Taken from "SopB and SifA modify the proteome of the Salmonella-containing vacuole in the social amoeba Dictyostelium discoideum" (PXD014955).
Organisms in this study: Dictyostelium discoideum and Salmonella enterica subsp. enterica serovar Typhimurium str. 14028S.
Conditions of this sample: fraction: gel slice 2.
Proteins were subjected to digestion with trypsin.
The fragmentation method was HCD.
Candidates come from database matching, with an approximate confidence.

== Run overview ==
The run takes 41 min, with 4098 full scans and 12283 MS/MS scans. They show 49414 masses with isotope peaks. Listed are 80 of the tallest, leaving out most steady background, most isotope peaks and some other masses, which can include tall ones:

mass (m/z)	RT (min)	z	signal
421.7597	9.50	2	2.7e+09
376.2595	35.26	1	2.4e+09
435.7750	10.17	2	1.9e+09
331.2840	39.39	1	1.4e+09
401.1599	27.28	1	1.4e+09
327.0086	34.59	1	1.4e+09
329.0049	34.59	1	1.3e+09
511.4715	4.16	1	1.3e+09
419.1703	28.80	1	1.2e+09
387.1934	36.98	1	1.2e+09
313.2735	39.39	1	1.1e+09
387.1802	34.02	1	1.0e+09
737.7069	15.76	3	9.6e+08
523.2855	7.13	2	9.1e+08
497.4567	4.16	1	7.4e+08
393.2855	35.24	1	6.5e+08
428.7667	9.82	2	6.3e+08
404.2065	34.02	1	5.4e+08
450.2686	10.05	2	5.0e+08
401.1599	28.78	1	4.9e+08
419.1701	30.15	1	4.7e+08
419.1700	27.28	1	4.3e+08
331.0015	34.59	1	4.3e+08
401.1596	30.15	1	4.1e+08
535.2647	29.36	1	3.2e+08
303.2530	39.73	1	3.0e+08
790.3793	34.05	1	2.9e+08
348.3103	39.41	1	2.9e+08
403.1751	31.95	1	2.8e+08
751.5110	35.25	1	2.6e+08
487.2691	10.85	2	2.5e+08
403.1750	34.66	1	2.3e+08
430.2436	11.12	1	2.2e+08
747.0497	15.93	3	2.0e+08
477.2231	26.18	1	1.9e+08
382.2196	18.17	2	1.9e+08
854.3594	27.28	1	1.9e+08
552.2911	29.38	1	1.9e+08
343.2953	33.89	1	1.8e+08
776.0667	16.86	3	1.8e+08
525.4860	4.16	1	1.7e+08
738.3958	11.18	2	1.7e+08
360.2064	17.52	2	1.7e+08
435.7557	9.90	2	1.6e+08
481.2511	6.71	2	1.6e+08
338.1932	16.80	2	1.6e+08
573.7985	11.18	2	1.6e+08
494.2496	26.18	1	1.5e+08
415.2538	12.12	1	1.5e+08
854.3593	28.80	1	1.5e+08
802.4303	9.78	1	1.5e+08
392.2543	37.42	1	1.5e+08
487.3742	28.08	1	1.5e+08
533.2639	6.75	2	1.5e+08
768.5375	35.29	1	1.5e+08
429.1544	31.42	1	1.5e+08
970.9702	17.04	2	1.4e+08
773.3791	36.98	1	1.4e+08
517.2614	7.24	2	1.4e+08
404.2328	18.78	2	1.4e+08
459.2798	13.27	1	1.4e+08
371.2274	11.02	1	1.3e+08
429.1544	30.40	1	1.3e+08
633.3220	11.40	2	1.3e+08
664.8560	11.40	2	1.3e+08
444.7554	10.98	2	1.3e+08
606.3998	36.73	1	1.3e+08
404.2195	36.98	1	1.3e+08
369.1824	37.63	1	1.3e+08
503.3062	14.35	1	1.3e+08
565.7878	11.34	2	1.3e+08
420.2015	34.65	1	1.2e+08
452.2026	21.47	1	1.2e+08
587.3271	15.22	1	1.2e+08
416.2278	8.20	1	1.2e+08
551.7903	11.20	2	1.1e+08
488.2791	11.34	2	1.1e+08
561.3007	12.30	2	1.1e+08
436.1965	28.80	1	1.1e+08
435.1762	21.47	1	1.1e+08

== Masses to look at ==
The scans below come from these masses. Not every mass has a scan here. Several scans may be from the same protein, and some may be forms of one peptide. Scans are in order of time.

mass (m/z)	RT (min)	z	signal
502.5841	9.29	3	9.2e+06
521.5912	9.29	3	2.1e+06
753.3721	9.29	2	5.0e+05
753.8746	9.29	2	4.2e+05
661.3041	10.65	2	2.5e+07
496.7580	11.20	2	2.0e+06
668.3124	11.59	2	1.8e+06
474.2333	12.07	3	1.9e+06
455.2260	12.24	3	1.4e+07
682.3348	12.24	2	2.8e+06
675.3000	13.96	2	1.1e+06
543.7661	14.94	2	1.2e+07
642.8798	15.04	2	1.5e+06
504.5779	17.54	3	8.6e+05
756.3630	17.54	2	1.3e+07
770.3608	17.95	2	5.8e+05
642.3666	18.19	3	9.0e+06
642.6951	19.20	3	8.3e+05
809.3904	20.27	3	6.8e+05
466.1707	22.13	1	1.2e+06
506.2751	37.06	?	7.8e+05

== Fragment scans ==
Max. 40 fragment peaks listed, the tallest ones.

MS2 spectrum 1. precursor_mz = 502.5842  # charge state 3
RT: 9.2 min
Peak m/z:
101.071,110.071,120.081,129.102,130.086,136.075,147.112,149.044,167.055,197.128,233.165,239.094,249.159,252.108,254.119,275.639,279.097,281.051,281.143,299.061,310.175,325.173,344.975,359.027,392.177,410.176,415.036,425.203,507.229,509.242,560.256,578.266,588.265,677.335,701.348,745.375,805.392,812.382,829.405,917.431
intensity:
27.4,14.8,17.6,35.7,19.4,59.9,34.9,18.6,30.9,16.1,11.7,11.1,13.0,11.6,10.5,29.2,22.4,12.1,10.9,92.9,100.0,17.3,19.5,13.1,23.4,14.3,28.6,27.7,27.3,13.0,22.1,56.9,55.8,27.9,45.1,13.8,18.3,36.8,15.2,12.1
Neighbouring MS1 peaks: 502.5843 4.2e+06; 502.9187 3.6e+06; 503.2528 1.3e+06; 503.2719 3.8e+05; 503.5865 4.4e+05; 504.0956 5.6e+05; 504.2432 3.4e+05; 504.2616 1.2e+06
Putative peptide: APHNSAVQIYDYK
Posterior probability: 99%
Runners-up: nothing close
Protein: Major vault protein alpha (mvpA, P34118)
Peak labels:
| m/z | ion |
|---|---|
| 310.175 | y2 |
| 136.075 | imm. Y |
| 578.266 | b6 |
| 588.265 | y4 |
| 701.348 | y5 |
| 812.382 | y6-NH3 |
| 129.102 | y1-H2O |
| 147.112 | y1 |
| 677.335 | b7 |
| 425.203 | y3 |
| 101.071 | imm. Q |
| 507.229 | b5 |
| 392.177 | int. IYD |
| 279.097 | int. YD |
| 560.256 | b6-H2O |
| 130.086 | y1-NH3 |
| 805.392 | b8 |
| 829.405 | y6 |
| 110.071 | imm. H |
| 410.176 | int. HNSA |
| 252.108 | int. HN |
| 254.119 | b5(2+) |

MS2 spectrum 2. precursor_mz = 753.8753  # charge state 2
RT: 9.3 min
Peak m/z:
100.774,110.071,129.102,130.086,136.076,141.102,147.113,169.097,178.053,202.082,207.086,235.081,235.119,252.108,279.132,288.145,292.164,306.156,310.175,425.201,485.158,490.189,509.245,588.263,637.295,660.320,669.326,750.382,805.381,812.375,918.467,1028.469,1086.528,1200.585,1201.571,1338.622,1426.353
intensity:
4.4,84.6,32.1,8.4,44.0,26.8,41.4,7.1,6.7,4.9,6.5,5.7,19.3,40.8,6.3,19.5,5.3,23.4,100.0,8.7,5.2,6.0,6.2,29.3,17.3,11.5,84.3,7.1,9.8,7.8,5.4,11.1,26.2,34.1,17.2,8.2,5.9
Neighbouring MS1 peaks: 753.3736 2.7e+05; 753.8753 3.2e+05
Putative peptide: APHNSAVQIYDYK isolated at M+1
Posterior probability: 99%
Runners-up: nothing close
Protein: Major vault protein alpha (mvpA, P34118)
Peak labels:
| m/z | ion |
|---|---|
| 310.175 | y2 |
| 110.071 | imm. H |
| 669.326 | y11(2+) |
| 136.076 | imm. Y |
| 147.113 | y1 |
| 252.108 | int. HN |
| 1200.585 | y10 |
| 129.102 | y1-H2O |
| 588.263 | y4 |
| 141.102 | a2 |
| 1086.528 | y9 |
| 306.156 | b3 |
| 288.145 | b3-H2O |
| 235.119 | int. PH |
| 805.381 | b8 |
| 425.201 | y3 |
| 130.086 | y1-NH3 |
| 812.375 | y6-NH3 |
| 169.097 | b2 |
| 918.467 | b9 |
| 292.164 | y2-H2O |
| 202.082 | int. NS |

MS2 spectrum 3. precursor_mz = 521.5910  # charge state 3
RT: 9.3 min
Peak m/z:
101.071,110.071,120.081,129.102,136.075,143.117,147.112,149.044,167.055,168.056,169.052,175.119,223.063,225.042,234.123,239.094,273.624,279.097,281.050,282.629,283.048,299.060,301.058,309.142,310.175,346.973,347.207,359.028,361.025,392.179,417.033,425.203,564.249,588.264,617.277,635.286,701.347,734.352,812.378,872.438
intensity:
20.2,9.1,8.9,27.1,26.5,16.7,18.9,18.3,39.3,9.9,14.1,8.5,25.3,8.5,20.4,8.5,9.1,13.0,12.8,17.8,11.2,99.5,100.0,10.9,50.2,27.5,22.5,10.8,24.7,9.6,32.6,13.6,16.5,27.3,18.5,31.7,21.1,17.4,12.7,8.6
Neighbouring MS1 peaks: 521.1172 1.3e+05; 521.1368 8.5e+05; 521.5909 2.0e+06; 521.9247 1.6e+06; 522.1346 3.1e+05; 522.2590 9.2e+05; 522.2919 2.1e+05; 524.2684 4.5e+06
Against scan 1, this peptide measures about 57.02 Da heavier. Shared peaks include that scan's y1, y2, y3, y4 and y5. Shifted by that mass, divided by the ion's charge: that scan's b5 to 564.249, b5(2+) to 282.629, b6 to 635.286, b7 to 734.352.
Putative peptide: [Carbamidomethyl]-APHNSAVQIYDYK
Posterior probability: 50%
Runners-up: APH[Carbamidomethyl]NSAVQIYDYK - 20%
The site of the modification is ambiguous.
Protein: Major vault protein alpha (mvpA, P34118), if the peptide is right
Peak labels (best match):
| m/z | ion |
|---|---|
| 310.175 | y2 |
| 635.286 | b6 |
| 588.264 | y4 |
| 129.102 | y1-H2O |
| 136.075 | imm. Y |
| 701.347 | y5 |
| 101.071 | a1 |
| 147.112 | y1 |
| 617.277 | b6-H2O |
| 282.629 | b5(2+) |
| 734.352 | b7 |
| 564.249 | b5 |
| 425.203 | y3 |
| 812.378 | y6-NH3 |
| 309.142 | b6-H2O(2+) |
| 392.179 | int. IYD |
| 110.071 | imm. H |
| 273.624 | b5-H2O(2+) |

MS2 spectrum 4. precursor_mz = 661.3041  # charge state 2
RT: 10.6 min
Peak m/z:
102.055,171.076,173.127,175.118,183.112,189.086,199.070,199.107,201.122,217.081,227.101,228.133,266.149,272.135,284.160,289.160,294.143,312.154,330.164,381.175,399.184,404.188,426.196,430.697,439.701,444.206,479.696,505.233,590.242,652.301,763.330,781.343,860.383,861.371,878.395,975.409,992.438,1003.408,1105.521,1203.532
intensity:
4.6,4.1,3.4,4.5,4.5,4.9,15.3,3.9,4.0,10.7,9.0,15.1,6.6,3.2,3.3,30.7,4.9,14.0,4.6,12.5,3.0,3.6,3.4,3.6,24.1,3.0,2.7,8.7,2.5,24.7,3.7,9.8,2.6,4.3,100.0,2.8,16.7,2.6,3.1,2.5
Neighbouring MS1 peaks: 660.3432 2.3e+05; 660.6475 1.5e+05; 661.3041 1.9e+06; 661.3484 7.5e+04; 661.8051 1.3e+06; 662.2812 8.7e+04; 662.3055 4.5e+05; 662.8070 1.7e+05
Putative peptide: ESLNPEFTDNR
Posterior probability: 99%
Runners-up: nothing close
Protein: Major vault protein alpha (mvpA, P34118)
Peak labels:
| m/z | ion |
|---|---|
| 878.395 | y7 |
| 289.160 | y2 |
| 652.301 | y5 |
| 439.701 | y7(2+) |
| 992.438 | y8 |
| 199.070 | b2-H2O |
| 228.133 | int. LN |
| 312.154 | b3-H2O |
| 217.081 | b2 |
| 781.343 | y6 |
| 227.101 | int. PE |
| 505.233 | y4 |
| 189.086 | a2 |
| 102.055 | a1 |
| 330.164 | b3 |
| 175.118 | y1 |
| 183.112 | int. SL-H2O |
| 861.371 | y7-NH3 |
| 201.122 | int. SL |
| 199.107 | int. PE-CO |
| 763.330 | y6-H2O |
| 430.697 | y7-H2O(2+) |
| 404.188 | y3 |
| 173.127 | int. SL-CO |
| 426.196 | b4-H2O |
| 272.135 | y2-NH3 |
| 1105.521 | y9 |
| 444.206 | b4 |
| 975.409 | y8-NH3 |
| 860.383 | y7-H2O |
| 590.242 | int. PEFTD |

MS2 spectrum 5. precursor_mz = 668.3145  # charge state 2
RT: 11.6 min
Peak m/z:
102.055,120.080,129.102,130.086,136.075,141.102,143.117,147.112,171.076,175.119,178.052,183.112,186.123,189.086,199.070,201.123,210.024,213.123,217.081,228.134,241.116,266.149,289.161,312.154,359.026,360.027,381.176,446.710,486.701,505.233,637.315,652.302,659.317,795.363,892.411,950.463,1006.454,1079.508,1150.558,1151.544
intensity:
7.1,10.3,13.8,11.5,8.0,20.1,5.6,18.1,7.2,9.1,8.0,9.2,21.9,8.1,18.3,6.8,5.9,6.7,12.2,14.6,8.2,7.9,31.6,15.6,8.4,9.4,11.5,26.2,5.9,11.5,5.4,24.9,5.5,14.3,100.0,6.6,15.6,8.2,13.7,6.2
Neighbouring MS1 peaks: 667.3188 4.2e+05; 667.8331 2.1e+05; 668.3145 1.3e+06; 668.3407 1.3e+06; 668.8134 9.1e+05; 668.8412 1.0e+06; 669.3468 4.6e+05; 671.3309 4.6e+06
Compared with scan 4, this peptide measures about 14.02 Da heavier. The peaks in common include scan 4's b2, y1, y2, y4 and y5. Shifted by that mass, divided by the ion's charge: scan 4's y6 to 795.363, y7 to 892.411, y7(2+) to 446.710, y8 to 1006.454.
Putative peptide: ESLNPE[Methyl]FTDNR
Posterior probability: 90%
Runners-up: nothing close
Protein: Major vault protein alpha (mvpA, P34118)
Peak labels:
| m/z | ion |
|---|---|
| 892.411 | y7 |
| 289.161 | y2 |
| 446.710 | y7(2+) |
| 652.302 | y5 |
| 199.070 | b2-H2O |
| 1006.454 | y8 |
| 312.154 | b3-H2O |
| 228.134 | int. LN |
| 795.363 | y6 |
| 217.081 | b2 |
| 505.233 | y4 |
| 120.080 | imm. F |
| 183.112 | int. SL-H2O |
| 175.119 | y1 |
| 241.116 | int. PE[Methyl] |
| 189.086 | a2 |
| 102.055 | a1 |
| 201.123 | int. SL |
| 213.123 | int. PE[Methyl]-CO |

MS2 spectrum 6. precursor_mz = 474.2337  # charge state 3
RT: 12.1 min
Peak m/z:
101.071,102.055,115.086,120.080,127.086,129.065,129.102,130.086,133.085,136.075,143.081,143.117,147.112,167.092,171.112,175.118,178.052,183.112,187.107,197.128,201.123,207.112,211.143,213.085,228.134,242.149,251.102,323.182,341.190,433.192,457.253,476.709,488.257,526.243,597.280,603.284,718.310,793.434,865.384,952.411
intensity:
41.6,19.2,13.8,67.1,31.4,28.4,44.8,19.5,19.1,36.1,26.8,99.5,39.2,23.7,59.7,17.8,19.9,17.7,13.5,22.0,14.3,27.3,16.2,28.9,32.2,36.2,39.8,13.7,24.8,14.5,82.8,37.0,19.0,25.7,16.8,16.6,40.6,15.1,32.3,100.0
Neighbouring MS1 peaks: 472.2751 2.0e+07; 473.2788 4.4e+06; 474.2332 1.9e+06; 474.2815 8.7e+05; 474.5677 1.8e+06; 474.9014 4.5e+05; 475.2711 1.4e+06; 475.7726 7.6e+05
Putative peptide: GAVAAVSFDDFH[Carbamidomethyl]K
Posterior probability: 90%
Runners-up: nothing close
Protein: Major vault protein alpha (mvpA, P34118)
Peak labels:
| m/z | ion |
|---|---|
| 952.411 | y7 |
| 143.117 | int. AV-CO |
| 120.080 | imm. F |
| 171.112 | int. AV |
| 129.102 | y1-H2O |
| 101.071 | a2 |
| 718.310 | y5 |
| 147.112 | y1 |
| 476.709 | y7(2+) |
| 242.149 | int. AVA |
| 865.384 | y6 |
| 228.134 | b3 |
| 129.065 | b2 |
| 143.081 | int. AA |
| 526.243 | y8(2+) |
| 341.190 | y2 |
| 130.086 | y1-NH3 |
| 488.257 | y3 |
| 597.280 | y10(2+) |
| 603.284 | y4 |
| 433.192 | y6(2+) |
| 115.086 | int. AA-CO |
| 323.182 | y2-H2O |
| 187.107 | int. VS |

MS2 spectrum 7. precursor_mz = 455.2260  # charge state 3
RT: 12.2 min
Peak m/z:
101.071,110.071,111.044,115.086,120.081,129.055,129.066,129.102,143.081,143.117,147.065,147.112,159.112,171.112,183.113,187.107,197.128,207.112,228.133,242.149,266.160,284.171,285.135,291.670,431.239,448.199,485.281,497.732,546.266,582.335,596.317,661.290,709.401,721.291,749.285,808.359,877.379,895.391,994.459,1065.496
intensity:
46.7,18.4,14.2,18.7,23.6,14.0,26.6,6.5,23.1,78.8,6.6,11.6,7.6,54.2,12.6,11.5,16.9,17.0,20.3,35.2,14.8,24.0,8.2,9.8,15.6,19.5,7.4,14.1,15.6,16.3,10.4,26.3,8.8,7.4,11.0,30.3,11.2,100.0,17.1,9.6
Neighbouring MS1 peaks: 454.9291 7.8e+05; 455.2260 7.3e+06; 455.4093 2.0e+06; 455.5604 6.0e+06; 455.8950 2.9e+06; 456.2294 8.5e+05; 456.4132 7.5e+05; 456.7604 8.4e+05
Relative to scan 6, the neutral mass is about 57.02 Da lighter. Shared peaks include scan 6's b2, b3 and y1. Shifted by that mass: scan 6's y2 to 284.171, y3 to 431.239, y4 to 546.266, y5 to 661.290, y6 to 808.359.
Putative peptide: GAVAAVSFDDFHK
Posterior probability: 99%
Runners-up: nothing close
Protein: Major vault protein alpha (mvpA, P34118)
Peak labels:
| m/z | ion |
|---|---|
| 895.391 | y7 |
| 143.117 | int. AV-CO |
| 171.112 | int. AV |
| 101.071 | a2 |
| 242.149 | int. AVA |
| 808.359 | y6 |
| 129.066 | b2 |
| 661.290 | y5 |
| 284.171 | y2 |
| 120.081 | imm. F |
| 143.081 | int. AA |
| 228.133 | b3 |
| 448.199 | y7(2+) |
| 115.086 | int. AA-CO |
| 110.071 | imm. H |
| 994.459 | y8 |
| 431.239 | y3 |
| 546.266 | y4 |
| 266.160 | y2-H2O |
| 497.732 | y8(2+) |
| 147.112 | y1 |
| 187.107 | int. VS |
| 877.379 | y7-H2O |
| 1065.496 | y9 |
| 285.135 | int. FH |
| 159.112 | int. VS-CO |
| 129.102 | y1-H2O |

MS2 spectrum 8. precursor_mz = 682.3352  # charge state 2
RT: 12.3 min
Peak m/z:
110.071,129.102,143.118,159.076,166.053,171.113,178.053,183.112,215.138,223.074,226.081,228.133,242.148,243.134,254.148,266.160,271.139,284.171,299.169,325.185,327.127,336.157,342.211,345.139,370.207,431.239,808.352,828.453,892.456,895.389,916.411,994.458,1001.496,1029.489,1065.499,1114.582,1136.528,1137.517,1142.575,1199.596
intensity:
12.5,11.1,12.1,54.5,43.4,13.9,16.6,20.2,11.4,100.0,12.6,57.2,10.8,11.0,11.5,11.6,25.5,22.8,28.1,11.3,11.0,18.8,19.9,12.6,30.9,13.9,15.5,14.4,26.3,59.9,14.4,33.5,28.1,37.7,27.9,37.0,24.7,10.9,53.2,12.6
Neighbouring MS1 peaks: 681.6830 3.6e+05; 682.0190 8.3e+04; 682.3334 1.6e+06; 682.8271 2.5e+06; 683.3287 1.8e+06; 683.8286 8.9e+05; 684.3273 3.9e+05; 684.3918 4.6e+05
Same neutral mass as scan 7, at another charge and at about the same time. Recurring here: that scan's b3, y2, y3, y6, y7, y8 and y9.
Putative peptide: GAVAAVSFDDFHK
Posterior probability: 99%
Runners-up: nothing close
Protein: Major vault protein alpha (mvpA, P34118)
Peak labels:
| m/z | ion |
|---|---|
| 895.389 | y7 |
| 228.133 | b3 |
| 994.458 | y8 |
| 370.207 | b5 |
| 299.169 | b4 |
| 1065.499 | y9 |
| 1136.528 | y10 |
| 284.171 | y2 |
| 342.211 | a5 |
| 808.352 | y6 |
| 431.239 | y3 |
| 110.071 | imm. H |
| 266.160 | y2-H2O |
| 129.102 | y1-H2O |
| 242.148 | int. AVA |

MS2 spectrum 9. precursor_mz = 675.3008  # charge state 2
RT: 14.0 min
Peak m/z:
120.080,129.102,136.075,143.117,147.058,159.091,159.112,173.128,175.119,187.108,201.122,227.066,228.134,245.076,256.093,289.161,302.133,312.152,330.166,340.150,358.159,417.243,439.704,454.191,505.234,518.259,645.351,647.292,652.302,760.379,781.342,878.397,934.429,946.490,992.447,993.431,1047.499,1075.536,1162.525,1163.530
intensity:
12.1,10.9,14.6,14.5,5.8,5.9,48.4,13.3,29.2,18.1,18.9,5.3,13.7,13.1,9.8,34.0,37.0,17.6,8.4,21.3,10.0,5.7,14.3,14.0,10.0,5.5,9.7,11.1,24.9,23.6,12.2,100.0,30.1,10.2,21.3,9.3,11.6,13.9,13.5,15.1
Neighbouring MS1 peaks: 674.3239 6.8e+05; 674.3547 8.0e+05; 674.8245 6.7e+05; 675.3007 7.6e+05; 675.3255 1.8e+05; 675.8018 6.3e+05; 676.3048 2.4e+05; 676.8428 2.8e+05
Against scan 4, the neutral mass is about 27.99 Da heavier. The peaks in common include scan 4's y1, y2, y4, y5, y6, y7, y7(2+) and y8. Moved by the same mass: that scan's b2 to 245.076, b3 to 358.159.
Putative peptide: ES[Formyl]LNPEFTDNR
Posterior probability: 50%
Runners-up: [Formyl]-ESLNPEFTDNR - 35%
The site of the modification is ambiguous.
Protein: Major vault protein alpha (mvpA, P34118)
Peak labels (best match):
| m/z | ion |
|---|---|
| 878.397 | y7 |
| 289.161 | y2 |
| 175.119 | y1 |
| 652.302 | y5 |
| 340.150 | b3-H2O |
| 992.447 | y8 |
| 439.704 | y7(2+) |
| 454.191 | b4-H2O |
| 228.134 | int. LN |
| 245.076 | b2 |
| 781.342 | y6 |
| 120.080 | imm. F |
| 505.234 | y4 |
| 358.159 | b3 |
| 330.166 | a3 |
| 227.066 | b2-H2O |

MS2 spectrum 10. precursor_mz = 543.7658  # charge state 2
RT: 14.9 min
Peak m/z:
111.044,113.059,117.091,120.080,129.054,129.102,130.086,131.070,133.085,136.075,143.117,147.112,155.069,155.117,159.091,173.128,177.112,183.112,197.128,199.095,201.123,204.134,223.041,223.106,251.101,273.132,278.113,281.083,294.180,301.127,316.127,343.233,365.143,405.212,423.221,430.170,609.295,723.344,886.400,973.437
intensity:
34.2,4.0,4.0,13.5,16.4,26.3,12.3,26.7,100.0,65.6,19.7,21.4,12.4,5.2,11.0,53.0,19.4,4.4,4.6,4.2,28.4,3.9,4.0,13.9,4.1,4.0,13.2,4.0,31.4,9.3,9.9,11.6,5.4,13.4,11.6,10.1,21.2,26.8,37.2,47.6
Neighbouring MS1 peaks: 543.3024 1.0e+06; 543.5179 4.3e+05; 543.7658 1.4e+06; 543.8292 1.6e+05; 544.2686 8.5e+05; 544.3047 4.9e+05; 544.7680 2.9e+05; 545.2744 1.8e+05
Putative peptide: LSYNWEFK
Posterior probability: 99%
Runners-up: nothing close
Protein: Major vault protein alpha (mvpA, P34118)
Peak labels:
| m/z | ion |
|---|---|
| 136.075 | imm. Y |
| 173.128 | a2 |
| 973.437 | y7 |
| 886.400 | y6 |
| 294.180 | y2 |
| 201.123 | b2 |
| 723.344 | y5 |
| 129.102 | y1-H2O |
| 147.112 | y1 |
| 609.295 | y4 |
| 223.106 | int. SY-CO |
| 120.080 | imm. F |
| 405.212 | y3-H2O |
| 278.113 | int. YN |
| 130.086 | y1-NH3 |
| 423.221 | y3 |
| 159.091 | imm. W |
| 430.170 | int. NWE |
| 316.127 | int. WE |
| 301.127 | int. NW |
| 365.143 | int. SYN |
| 183.112 | b2-H2O |
| 251.101 | int. SY |
| 273.132 | int. NW-CO |

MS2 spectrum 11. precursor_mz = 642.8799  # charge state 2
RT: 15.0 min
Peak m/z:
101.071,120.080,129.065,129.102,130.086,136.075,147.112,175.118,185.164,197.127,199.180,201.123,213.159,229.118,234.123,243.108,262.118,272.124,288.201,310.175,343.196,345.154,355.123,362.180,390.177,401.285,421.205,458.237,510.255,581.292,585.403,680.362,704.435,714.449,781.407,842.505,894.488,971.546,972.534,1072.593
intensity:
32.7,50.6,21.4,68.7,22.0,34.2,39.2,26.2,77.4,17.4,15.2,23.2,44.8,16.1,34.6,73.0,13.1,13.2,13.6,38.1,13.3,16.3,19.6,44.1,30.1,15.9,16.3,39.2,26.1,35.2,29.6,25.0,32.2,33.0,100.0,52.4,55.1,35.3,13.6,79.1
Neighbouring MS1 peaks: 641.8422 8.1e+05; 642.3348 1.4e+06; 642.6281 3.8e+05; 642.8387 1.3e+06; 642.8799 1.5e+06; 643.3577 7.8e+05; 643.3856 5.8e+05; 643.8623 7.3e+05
Putative peptide: VLTEQEALLLR
Posterior probability: 99%
Runners-up: nothing close
Protein: Major vault protein alpha (mvpA, P34118)
Peak labels:
| m/z | ion |
|---|---|
| 1072.593 | y9 |
| 185.164 | a2 |
| 842.505 | y7 |
| 213.159 | b2 |
| 971.546 | y8 |
| 714.449 | y6 |
| 101.071 | imm. Q |
| 585.403 | y5 |
| 175.118 | y1 |
| 401.285 | y3 |
| 288.201 | y2 |

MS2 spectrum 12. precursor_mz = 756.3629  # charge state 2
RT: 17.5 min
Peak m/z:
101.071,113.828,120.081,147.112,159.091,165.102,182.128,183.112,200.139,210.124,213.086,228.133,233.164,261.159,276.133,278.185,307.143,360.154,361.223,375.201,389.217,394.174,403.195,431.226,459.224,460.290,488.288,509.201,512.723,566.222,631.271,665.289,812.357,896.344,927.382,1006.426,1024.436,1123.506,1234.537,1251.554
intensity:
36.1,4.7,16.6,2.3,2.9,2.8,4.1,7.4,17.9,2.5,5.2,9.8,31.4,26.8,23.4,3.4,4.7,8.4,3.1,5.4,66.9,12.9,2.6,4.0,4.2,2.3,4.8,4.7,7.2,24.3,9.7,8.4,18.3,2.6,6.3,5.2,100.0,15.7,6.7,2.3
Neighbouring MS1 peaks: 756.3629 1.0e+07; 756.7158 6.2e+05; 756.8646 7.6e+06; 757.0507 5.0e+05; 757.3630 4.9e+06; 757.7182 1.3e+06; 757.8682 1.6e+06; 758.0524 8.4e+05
Putative peptide: IFQVPDFVGDSC[Carbamidomethyl]K
Posterior probability: 99%
Runners-up: nothing close
Protein: Major vault protein alpha (mvpA, P34118)
Peak labels:
| m/z | ion |
|---|---|
| 1024.436 | y9 |
| 389.217 | b3 |
| 101.071 | imm. Q |
| 233.164 | a2 |
| 261.159 | b2 |
| 566.222 | y5 |
| 276.133 | int. FQ |
| 812.357 | y7 |
| 200.139 | int. QV-CO |
| 120.081 | imm. F |
| 1123.506 | y10 |
| 394.174 | y3 |
| 228.133 | int. QV |
| 631.271 | int. PDFVGD |
| 360.154 | int. PDF |
| 665.289 | y6 |
| 512.723 | y9(2+) |
| 1234.537 | y11-NH3 |
| 927.382 | y8 |
| 375.201 | int. FQV |
| 1006.426 | y9-H2O |
| 213.086 | int. PD |
| 488.288 | b4 |
| 307.143 | y2 |
| 509.201 | y4 |
| 459.224 | int. VPDF |
| 361.223 | a3 |
| 1251.554 | y11 |
| 147.112 | y1 |
| 460.290 | a4 |

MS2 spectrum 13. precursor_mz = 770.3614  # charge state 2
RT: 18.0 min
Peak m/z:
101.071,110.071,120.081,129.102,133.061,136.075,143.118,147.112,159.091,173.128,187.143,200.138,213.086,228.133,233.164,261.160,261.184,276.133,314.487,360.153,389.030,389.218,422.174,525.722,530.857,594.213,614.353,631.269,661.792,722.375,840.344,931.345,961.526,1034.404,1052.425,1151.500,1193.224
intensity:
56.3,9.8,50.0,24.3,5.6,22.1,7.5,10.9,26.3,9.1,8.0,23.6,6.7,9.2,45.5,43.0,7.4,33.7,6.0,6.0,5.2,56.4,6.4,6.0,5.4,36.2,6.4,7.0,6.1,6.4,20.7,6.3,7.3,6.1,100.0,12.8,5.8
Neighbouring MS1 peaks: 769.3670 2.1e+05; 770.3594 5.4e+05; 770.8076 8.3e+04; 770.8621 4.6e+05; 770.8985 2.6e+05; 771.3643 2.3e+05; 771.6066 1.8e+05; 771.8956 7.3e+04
Against scan 12, this peptide measures about 28.00 Da heavier. Shared peaks include scan 12's b2, b3 and y1. Moved by the same mass: that scan's y3 to 422.174, y5 to 594.213, y7 to 840.344, y9 to 1052.425, y10 to 1151.500.
Putative peptide: IFQVPDFVGDS[Formyl]C[Carbamidomethyl]K
Posterior probability: 90%
Runners-up: nothing close
Protein: Major vault protein alpha (mvpA, P34118)
Peak labels:
| m/z | ion |
|---|---|
| 1052.425 | y9 |
| 389.218 | b3 |
| 101.071 | imm. Q |
| 120.081 | imm. F |
| 233.164 | a2 |
| 261.160 | b2 |
| 594.213 | y5 |
| 276.133 | int. FQ |
| 129.102 | y1-H2O |
| 200.138 | int. QV-CO |
| 840.344 | y7 |
| 1151.500 | y10 |
| 147.112 | y1 |
| 228.133 | int. QV |
| 631.269 | y11-H2O(2+) |
| 213.086 | int. PD |
| 422.174 | y3 |
| 1034.404 | y9-H2O |
| 360.153 | int. PDF |

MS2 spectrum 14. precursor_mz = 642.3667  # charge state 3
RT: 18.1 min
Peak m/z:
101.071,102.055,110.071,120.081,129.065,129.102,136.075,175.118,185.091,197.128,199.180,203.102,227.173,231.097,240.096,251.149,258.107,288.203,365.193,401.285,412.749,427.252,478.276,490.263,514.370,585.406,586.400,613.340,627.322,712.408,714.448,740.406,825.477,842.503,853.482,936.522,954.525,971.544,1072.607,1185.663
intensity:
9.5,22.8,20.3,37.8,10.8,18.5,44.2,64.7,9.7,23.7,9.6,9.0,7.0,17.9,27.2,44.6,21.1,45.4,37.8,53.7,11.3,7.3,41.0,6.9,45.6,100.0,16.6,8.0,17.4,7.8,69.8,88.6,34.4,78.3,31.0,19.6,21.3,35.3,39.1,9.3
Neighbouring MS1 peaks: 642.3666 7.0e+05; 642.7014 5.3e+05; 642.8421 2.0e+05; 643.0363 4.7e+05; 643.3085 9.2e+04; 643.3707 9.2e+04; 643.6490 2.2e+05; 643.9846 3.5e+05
Against scan 11, this peptide measures about 640.33 Da heavier. The peaks in common include scan 11's y1, y2, y3, y5, y6, y7, y8 and y9. Moved by the same mass: scan 11's b2 to 853.482 (b7 here).
Putative peptide: IHNIYVLTEQEALLLR
Posterior probability: 99%
Runners-up: nothing close
Protein: Major vault protein alpha (mvpA, P34118)
Peak labels:
| m/z | ion |
|---|---|
| 585.406 | y5 |
| 740.406 | b6 |
| 842.503 | y7 |
| 714.448 | y6 |
| 175.118 | y1 |
| 401.285 | y3 |
| 514.370 | y4 |
| 288.203 | y2 |
| 251.149 | b2 |
| 136.075 | imm. Y |
| 478.276 | b4 |
| 1072.607 | y9 |
| 365.193 | b3 |
| 971.544 | y8 |
| 825.477 | y7-NH3 |
| 853.482 | b7 |
| 240.096 | int. EQ-H2O |
| 102.055 | imm. E |
| 954.525 | b8 |
| 258.107 | int. EQ |
| 110.071 | imm. H |
| 936.522 | b8-H2O |
| 231.097 | int. TE |
| 412.749 | y7-H2O(2+) |
| 199.180 | int. LL-CO |
| 101.071 | imm. Q |
| 1185.663 | y10 |
| 203.102 | int. TE-CO |
| 712.408 | a6 |
| 427.252 | b7(2+) |
| 227.173 | int. LL |
| 490.263 | int. NIYV |

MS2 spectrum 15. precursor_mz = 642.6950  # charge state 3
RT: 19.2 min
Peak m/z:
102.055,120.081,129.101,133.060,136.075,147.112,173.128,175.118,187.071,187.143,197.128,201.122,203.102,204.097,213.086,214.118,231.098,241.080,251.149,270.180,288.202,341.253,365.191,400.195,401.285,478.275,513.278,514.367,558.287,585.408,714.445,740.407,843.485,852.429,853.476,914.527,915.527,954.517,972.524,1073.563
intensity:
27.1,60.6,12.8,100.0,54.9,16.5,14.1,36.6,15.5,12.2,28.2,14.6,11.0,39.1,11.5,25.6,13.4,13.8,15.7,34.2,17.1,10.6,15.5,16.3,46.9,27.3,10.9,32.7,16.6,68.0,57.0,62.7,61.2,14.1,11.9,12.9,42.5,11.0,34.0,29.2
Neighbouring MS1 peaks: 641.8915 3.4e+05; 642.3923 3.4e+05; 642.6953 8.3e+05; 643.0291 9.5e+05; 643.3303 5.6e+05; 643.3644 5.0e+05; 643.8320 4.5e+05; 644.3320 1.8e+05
Relative to scan 14, this peptide measures about 0.98 Da heavier. Shared peaks include that scan's b6, b7, y1, y2, y3, y4, y5 and y6. Moved by the same mass: that scan's y7 to 843.485, y8 to 972.524.
Putative peptide: IHNIYVLTEQ[Deamidated]EALLLR
Posterior probability: 99%
Runners-up: nothing close
Protein: Major vault protein alpha (mvpA, P34118)
Peak labels:
| m/z | ion |
|---|---|
| 585.408 | y5 |
| 740.407 | b6 |
| 843.485 | y7 |
| 714.445 | y6 |
| 136.075 | imm. Y |
| 401.285 | y3 |
| 175.118 | y1 |
| 972.524 | y8 |
| 514.367 | y4 |
| 1073.563 | y9 |
| 478.275 | b4 |
| 102.055 | imm. E |
| 288.202 | y2 |
| 251.149 | b2 |
| 365.191 | b3 |
| 231.098 | int. TE |
| 853.476 | b7 |
| 213.086 | int. TE-H2O |
| 954.517 | y8-H2O |
| 203.102 | int. TE-CO |

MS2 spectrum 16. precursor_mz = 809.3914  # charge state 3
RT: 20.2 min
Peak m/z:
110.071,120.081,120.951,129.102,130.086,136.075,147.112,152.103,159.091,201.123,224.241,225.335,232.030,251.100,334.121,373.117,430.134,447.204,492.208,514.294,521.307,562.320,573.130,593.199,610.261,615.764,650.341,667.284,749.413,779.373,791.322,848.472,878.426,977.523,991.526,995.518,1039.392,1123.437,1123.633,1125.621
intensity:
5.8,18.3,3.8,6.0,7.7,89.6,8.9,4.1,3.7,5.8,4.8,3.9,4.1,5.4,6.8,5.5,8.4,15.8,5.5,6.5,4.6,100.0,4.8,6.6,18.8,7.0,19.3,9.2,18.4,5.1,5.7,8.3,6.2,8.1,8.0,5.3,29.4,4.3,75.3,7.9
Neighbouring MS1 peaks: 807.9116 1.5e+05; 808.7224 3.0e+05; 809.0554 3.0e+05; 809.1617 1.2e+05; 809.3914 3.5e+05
Putative peptide: WM[Oxidation]IYGPC[Carbamidomethyl]DYVPPVQVEVVEK isolated at M+2
Posterior probability: 85%
Runners-up: nothing close
Protein: Major vault protein alpha (mvpA, P34118)
Peak labels:
| m/z | ion |
|---|---|
| 562.320 | y10(2+) |
| 136.075 | imm. Y |
| 1123.633 | y10 |
| 1039.392 | b8 |
| 610.261 | b4 |
| 447.204 | b3 |
| 667.284 | b5 |
| 147.112 | y1 |
| 430.134 | int. GPC[Carbamidomethyl]D |
| 130.086 | y1-NH3 |
| 334.121 | b2 |
| 129.102 | y1-H2O |
| 373.117 | int. PC[Carbamidomethyl]D |
| 521.307 | int. PPVQV |
| 159.091 | imm. W |

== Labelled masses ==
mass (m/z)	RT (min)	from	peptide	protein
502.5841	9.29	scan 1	APHNSAVQIYDYK	mvpA
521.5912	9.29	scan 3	[Carbamidomethyl]-APHNSAVQIYDYK (uncertain)	mvpA, if the peptide is right
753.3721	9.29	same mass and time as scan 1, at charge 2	APHNSAVQIYDYK	mvpA
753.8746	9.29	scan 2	APHNSAVQIYDYK isolated at M+1	mvpA
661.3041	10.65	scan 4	ESLNPEFTDNR	mvpA
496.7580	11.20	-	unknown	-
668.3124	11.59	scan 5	ESLNPE[Methyl]FTDNR	mvpA
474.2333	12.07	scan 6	GAVAAVSFDDFH[Carbamidomethyl]K	mvpA
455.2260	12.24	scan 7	GAVAAVSFDDFHK	mvpA
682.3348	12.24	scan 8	GAVAAVSFDDFHK	mvpA
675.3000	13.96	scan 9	ES[Formyl]LNPEFTDNR (site uncertain)	mvpA
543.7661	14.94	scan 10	LSYNWEFK	mvpA
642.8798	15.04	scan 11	VLTEQEALLLR	mvpA
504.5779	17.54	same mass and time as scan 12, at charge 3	IFQVPDFVGDSC[Carbamidomethyl]K	mvpA
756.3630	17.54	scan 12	IFQVPDFVGDSC[Carbamidomethyl]K	mvpA
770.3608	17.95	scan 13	IFQVPDFVGDS[Formyl]C[Carbamidomethyl]K	mvpA
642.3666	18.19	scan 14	IHNIYVLTEQEALLLR	mvpA
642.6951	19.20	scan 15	IHNIYVLTEQ[Deamidated]EALLLR	mvpA
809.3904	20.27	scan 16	WM[Oxidation]IYGPC[Carbamidomethyl]DYVPPVQVEVVEK isolated at M+2	mvpA
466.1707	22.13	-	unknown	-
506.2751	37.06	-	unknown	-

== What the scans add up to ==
- Scans 1, 2, 4, 5, 6, 7, 8, 9, 10, 11, 12, 13, 14, 15 and 16: 8 peptides of Major vault protein alpha (mvpA, P34118). These scans cover residues 321-336, 354-373, 427-437, 447-459, 526-533, 545-557 and 565-577 of its 843 residues. Scan 3 may belong here too.